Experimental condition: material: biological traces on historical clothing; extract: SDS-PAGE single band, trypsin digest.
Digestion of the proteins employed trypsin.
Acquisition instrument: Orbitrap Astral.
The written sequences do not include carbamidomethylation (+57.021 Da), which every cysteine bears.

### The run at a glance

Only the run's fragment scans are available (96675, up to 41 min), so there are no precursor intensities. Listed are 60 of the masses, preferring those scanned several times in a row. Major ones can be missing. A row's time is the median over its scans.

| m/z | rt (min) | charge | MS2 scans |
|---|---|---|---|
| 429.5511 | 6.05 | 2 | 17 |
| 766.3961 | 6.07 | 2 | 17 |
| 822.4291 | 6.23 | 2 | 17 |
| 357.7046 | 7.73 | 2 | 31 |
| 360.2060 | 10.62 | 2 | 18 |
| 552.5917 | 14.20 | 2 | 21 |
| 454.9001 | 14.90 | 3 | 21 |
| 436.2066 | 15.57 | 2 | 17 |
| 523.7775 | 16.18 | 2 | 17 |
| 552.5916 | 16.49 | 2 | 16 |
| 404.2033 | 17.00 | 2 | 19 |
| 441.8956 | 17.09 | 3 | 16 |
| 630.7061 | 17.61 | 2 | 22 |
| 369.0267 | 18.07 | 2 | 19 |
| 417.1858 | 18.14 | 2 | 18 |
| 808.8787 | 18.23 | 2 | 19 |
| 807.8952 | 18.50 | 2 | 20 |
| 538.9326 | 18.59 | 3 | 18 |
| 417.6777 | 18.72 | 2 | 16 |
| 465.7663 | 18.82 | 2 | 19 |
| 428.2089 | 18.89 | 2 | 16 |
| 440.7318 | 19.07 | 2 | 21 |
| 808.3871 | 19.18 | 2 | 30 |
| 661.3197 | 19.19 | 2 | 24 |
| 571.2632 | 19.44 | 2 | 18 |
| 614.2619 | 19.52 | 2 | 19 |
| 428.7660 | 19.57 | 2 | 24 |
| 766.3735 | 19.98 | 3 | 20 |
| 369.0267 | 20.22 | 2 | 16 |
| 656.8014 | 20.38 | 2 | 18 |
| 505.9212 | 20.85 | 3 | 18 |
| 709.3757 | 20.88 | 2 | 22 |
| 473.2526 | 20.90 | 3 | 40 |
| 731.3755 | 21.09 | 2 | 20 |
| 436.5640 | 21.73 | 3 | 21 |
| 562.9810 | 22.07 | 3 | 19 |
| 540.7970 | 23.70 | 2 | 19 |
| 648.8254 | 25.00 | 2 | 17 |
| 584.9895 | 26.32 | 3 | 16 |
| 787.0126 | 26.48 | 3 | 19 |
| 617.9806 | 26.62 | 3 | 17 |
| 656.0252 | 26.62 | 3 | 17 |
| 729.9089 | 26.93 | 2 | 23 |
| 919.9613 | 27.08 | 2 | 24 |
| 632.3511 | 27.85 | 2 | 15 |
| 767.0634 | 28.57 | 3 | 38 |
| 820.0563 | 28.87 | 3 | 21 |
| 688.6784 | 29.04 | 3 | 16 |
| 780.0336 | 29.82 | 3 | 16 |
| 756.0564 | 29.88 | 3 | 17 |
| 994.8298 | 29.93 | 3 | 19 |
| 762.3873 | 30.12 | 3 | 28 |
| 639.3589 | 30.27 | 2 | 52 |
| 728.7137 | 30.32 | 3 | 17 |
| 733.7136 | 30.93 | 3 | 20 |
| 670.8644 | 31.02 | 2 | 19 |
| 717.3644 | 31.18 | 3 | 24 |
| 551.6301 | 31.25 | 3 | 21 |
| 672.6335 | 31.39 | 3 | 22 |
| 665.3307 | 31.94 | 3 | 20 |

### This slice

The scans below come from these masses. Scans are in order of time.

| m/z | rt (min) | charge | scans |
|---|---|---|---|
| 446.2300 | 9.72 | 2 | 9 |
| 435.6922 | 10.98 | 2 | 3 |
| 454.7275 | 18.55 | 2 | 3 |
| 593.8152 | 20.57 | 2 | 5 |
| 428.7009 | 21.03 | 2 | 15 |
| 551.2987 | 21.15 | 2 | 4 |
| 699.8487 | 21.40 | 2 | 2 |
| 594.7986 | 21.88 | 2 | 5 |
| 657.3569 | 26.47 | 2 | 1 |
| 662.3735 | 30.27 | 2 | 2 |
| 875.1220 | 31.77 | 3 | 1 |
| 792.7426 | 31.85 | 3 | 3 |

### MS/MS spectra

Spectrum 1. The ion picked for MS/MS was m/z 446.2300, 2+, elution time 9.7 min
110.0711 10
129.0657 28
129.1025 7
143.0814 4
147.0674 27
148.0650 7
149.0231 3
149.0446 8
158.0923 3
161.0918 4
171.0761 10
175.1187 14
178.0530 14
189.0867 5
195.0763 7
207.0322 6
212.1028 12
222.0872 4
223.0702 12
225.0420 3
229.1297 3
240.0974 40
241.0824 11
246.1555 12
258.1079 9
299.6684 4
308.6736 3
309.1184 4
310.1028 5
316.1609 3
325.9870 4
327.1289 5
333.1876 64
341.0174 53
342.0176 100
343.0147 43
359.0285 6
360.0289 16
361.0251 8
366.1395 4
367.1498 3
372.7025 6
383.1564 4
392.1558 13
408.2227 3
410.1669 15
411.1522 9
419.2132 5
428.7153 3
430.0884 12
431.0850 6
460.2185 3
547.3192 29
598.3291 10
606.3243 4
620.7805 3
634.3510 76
Putative IDs:
1) EQSTLSAR (near certain, 99%)
Assignments:
y1 +R: 175.1187
y2 +A: 246.1555
y3 +S: 333.1876
y5 +TL: 547.3192
y6 +S: 634.3510
b2 +EQ: 258.1079
y1-NH3: 158.0923
y2-NH3: 229.1297
y3-NH3: 316.1609
y6-H2O++: 308.6736
y7-H2O++: 372.7025
b2-H2O: 240.0974
b2-NH3: 241.0824
b3-H2O: 327.1289

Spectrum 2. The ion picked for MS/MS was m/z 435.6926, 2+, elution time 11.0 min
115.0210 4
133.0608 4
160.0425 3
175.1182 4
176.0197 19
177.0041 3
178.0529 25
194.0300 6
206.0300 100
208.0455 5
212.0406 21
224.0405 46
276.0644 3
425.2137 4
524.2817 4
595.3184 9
Putative IDs:
1) DCAVYSR (very likely, 85%)
Assignments:
y1 +R: 175.1182
y3 +YS: 425.2137
y4 +V: 524.2817
y5 +A: 595.3184
b2 +DC: 276.0644

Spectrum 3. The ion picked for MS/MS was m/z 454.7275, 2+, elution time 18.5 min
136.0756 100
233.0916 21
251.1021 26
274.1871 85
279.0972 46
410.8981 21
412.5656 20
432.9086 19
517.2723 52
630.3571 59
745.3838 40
Putative IDs:
1) YDLGADVR (near certain, 99%)
Assignments:
y2 +VR: 274.1871
y5 +GAD: 517.2723
y6 +L: 630.3571
y7 +D: 745.3838
b2 +YD: 279.0972
a2: 251.1021
imm Y: 136.0756

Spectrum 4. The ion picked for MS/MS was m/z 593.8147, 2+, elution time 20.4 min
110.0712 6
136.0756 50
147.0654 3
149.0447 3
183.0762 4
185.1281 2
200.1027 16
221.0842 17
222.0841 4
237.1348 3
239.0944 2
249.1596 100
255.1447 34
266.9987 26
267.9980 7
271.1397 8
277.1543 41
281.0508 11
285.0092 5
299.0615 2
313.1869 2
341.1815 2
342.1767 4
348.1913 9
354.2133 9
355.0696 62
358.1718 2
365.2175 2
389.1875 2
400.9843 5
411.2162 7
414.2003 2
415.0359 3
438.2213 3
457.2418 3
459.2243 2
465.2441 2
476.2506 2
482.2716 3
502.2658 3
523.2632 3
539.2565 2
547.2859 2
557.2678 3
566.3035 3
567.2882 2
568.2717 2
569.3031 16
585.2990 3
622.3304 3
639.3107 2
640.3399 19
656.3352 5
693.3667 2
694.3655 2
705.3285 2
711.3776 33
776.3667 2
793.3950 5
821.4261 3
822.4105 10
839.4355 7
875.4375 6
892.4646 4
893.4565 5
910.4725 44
Putative IDs:
1) YIAQAASQVHV (near certain, 99%)
Assignments:
y2 +HV: 255.1447
y3 +V: 354.2133
y4 +Q: 482.2716
y5 +S: 569.3031
y6 +A: 640.3399
y7 +A: 711.3776
y8 +Q: 839.4355
y9 +A: 910.4725
b2 +YI: 277.1543
b3 +A: 348.1913
b4 +Q: 476.2506
b5 +A: 547.2859
y2-H2O: 237.1348
y4-NH3: 465.2441
y6-H2O: 622.3304
y7-H2O: 693.3667
y8-H2O: 821.4261
y8-NH3: 822.4105
y8-H2O++: 411.2162
y9-H2O: 892.4646
b4-NH3: 459.2243
a2: 249.1596
p-NH3++: 585.2990
internal IA: 185.1281
internal AQ: 200.1027
internal AQA: 271.1397
internal IAQ: 313.1869
internal AQAA: 342.1767
internal QAAS: 358.1718
imm H: 110.0712
imm Y: 136.0756

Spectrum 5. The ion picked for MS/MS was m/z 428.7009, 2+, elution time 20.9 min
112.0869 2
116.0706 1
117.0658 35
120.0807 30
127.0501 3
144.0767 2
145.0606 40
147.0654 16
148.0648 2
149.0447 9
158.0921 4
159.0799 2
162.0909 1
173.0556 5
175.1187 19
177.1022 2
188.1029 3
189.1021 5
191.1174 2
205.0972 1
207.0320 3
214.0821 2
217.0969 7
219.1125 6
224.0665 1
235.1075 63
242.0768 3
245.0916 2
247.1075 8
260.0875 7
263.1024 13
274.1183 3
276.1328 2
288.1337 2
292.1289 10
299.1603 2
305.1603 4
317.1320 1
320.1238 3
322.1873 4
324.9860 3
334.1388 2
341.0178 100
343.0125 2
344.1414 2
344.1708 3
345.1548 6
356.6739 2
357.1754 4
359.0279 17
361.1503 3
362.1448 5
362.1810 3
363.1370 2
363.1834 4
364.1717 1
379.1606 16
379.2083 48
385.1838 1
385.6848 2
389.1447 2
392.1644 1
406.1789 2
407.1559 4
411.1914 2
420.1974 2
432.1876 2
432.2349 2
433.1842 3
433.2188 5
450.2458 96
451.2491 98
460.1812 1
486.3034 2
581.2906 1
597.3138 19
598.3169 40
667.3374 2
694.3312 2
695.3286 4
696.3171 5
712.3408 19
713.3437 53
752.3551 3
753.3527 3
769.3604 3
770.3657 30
Putative IDs:
1) SGN(deam)FAGFR (near certain, 99%)
Assignments:
y1 +R: 175.1187
y2 +F: 322.1873
y3 +G: 379.2083
y4 +A: 450.2458
y5 +F: 597.3138
y5++: 299.1603
y6 +N(deam): 712.3408
y6++: 356.6739
y7 +G: 769.3604
y7++: 385.1838
b2 +SG: 145.0606
b3 +N(deam): 260.0875
b4 +F: 407.1559
y1-NH3: 158.0921
y2-NH3: 305.1603
y3-NH3: 362.1810
y4-H2O: 432.2349
y4-NH3: 433.2188
b2-H2O: 127.0501
b3-H2O: 242.0768
b4-H2O: 389.1447
b5-H2O: 460.1812
a2: 117.0658
a4: 379.1606
internal FAG: 276.1328
internal GN(deam)F: 320.1238
internal N(deam)FA: 334.1388
imm R-NH3: 112.0869
imm F: 120.0807

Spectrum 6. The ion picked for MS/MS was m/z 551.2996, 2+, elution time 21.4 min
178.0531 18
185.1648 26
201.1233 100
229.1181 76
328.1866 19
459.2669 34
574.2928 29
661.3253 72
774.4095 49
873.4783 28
Putative IDs:
1) DIVLSDANVR (near certain, 99%)
Assignments:
y4: 459.2669
y5 +D: 574.2928
y6 +S: 661.3253
y7 +L: 774.4095
y8 +V: 873.4783
b2 +DI: 229.1181
b3 +V: 328.1866
a2: 201.1233

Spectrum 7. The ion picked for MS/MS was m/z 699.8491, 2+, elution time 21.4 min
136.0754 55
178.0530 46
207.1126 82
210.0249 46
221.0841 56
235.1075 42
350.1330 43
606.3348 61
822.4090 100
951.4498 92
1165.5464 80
Putative IDs:
1) RRMMMTSGEAVK picked at isotope +2 (long shot, 35%)
Assignments:
y8: 822.4090
b8: 951.4498

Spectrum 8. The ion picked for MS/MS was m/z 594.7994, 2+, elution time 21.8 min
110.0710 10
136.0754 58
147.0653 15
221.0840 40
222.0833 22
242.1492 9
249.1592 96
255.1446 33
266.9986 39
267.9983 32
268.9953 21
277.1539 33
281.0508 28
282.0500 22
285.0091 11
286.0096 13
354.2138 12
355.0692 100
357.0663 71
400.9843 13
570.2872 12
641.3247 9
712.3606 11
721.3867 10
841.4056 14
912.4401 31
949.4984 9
Against scan 4, this peptide measures about 1.97 Da heavier. The peaks in common include scan 4's b2, y2 and y3. Shifted by that mass: scan 4's y8 to 841.4056, y9 to 912.4401.
Putative IDs:
1) YIAQ(deam)AASQ(deam)VHV (near certain, 99%)
Assignments:
y2 +HV: 255.1446
y3 +V: 354.2138
y5 +SQ(deam): 570.2872
y6 +A: 641.3247
y7 +A: 712.3606
y8 +Q(deam): 841.4056
y9 +A: 912.4401
b2 +YI: 277.1539
a2: 249.1592
imm H: 110.0710
imm Y: 136.0754

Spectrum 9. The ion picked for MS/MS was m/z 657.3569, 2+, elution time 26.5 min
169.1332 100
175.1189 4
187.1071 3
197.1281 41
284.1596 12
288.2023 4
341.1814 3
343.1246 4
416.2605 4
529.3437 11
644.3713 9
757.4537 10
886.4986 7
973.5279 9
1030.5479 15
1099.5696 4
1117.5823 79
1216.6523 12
Putative IDs:
1) PVSGSEIDLQLR (near certain, 99%)
Assignments:
y1 +R: 175.1189
y2 +L: 288.2023
y3 +Q: 416.2605
y4 +L: 529.3437
y5 +D: 644.3713
y6 +I: 757.4537
y7 +E: 886.4986
y8 +S: 973.5279
y9 +G: 1030.5479
y10 +S: 1117.5823
y11 +V: 1216.6523
b2 +PV: 197.1281
b3 +S: 284.1596
b4 +G: 341.1814
y10-H2O: 1099.5696
a2: 169.1332
internal VS: 187.1071

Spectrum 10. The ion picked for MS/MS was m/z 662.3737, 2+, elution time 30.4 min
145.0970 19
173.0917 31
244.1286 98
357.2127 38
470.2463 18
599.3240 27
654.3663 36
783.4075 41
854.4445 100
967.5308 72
Putative IDs:
1) TAALLAEALHASR (near certain, 99%)
Assignments:
y4: 470.2463
y6 +AL: 654.3663
y7 +E: 783.4075
y8 +A: 854.4445
y9 +L: 967.5308
b2 +TA: 173.0917
b3 +A: 244.1286
b4 +L: 357.2127
a2: 145.0970

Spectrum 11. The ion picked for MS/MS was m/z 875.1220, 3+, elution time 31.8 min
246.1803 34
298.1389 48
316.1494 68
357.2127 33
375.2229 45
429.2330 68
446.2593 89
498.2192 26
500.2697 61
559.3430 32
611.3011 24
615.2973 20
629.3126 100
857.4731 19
Putative IDs: no confident match

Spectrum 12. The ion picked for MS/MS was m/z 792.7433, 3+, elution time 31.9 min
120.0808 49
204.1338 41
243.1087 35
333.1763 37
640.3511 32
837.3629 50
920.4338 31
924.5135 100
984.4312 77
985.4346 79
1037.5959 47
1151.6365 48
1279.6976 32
Putative IDs:
1) VTLRPIEDINQIFDEM(ox)LEGK (very likely, 90%)
Assignments:
y2 +GK: 204.1338
y3 +E: 333.1763
y7: 837.3629
y8 +F: 984.4312
b8: 924.5135
b9 +I: 1037.5959
b10 +N: 1151.6365
b11 +Q: 1279.6976
b11++: 640.3511
y8-CH4SO: 920.4338
internal NQ: 243.1087
imm F: 120.0808
y8 iso1: 985.4346

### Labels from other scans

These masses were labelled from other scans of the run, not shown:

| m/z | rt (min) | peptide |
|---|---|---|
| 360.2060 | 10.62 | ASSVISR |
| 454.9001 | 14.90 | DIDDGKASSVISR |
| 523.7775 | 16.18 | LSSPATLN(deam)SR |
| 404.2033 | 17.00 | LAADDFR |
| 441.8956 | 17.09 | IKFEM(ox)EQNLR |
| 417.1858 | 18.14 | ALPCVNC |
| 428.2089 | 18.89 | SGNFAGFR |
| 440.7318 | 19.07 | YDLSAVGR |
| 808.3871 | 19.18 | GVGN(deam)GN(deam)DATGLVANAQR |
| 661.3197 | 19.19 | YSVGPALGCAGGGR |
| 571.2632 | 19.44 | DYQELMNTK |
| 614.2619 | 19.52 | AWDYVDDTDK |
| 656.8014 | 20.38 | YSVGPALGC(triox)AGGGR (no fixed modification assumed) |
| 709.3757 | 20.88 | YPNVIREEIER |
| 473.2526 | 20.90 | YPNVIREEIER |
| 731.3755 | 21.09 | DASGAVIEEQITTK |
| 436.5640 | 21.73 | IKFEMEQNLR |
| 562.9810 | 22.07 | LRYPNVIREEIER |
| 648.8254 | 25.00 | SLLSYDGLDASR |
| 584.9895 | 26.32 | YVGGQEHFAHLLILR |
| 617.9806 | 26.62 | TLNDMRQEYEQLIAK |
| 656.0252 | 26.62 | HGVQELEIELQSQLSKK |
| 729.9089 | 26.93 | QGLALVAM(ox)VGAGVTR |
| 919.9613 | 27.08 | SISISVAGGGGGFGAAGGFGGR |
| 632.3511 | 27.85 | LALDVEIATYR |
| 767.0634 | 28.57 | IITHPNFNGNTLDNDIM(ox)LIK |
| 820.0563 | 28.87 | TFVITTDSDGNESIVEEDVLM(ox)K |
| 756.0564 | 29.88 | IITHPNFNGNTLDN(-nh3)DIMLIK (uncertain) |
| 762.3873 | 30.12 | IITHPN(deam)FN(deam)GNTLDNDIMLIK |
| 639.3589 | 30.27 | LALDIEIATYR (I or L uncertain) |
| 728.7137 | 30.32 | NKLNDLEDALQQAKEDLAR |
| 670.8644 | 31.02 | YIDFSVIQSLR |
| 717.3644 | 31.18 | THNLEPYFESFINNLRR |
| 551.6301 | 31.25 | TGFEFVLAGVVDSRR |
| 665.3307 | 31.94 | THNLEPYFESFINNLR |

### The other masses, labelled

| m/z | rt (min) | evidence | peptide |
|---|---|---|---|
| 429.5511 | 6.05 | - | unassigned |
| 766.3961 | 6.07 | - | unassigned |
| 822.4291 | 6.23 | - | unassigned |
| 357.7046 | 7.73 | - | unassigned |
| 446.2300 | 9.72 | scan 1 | EQSTLSAR |
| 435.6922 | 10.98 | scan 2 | DCAVYSR |
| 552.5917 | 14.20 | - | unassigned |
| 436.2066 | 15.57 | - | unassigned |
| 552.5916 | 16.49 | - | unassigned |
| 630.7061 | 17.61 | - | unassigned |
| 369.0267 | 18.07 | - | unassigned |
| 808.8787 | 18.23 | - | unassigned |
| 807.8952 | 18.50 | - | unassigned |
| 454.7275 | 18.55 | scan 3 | YDLGADVR |
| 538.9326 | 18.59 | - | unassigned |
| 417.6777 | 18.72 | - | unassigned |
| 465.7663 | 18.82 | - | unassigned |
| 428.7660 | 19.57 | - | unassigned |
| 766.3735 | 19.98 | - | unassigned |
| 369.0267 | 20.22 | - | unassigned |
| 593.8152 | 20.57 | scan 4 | YIAQAASQVHV |
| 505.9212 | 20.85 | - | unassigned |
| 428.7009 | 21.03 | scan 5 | SGN(deam)FAGFR |
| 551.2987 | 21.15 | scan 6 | DIVLSDANVR |
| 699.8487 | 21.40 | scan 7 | RRMMMTSGEAVK picked at isotope +2 (only a guess) |
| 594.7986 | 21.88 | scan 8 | YIAQ(deam)AASQ(deam)VHV |
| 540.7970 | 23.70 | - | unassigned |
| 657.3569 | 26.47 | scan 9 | PVSGSEIDLQLR |
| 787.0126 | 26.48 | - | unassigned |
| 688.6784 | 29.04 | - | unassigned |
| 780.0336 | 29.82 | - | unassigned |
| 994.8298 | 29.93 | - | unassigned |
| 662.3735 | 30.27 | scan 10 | TAALLAEALHASR |
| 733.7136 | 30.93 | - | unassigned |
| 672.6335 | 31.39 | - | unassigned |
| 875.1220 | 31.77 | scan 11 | unassigned |
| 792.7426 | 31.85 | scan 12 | VTLRPIEDINQIFDEM(ox)LEGK |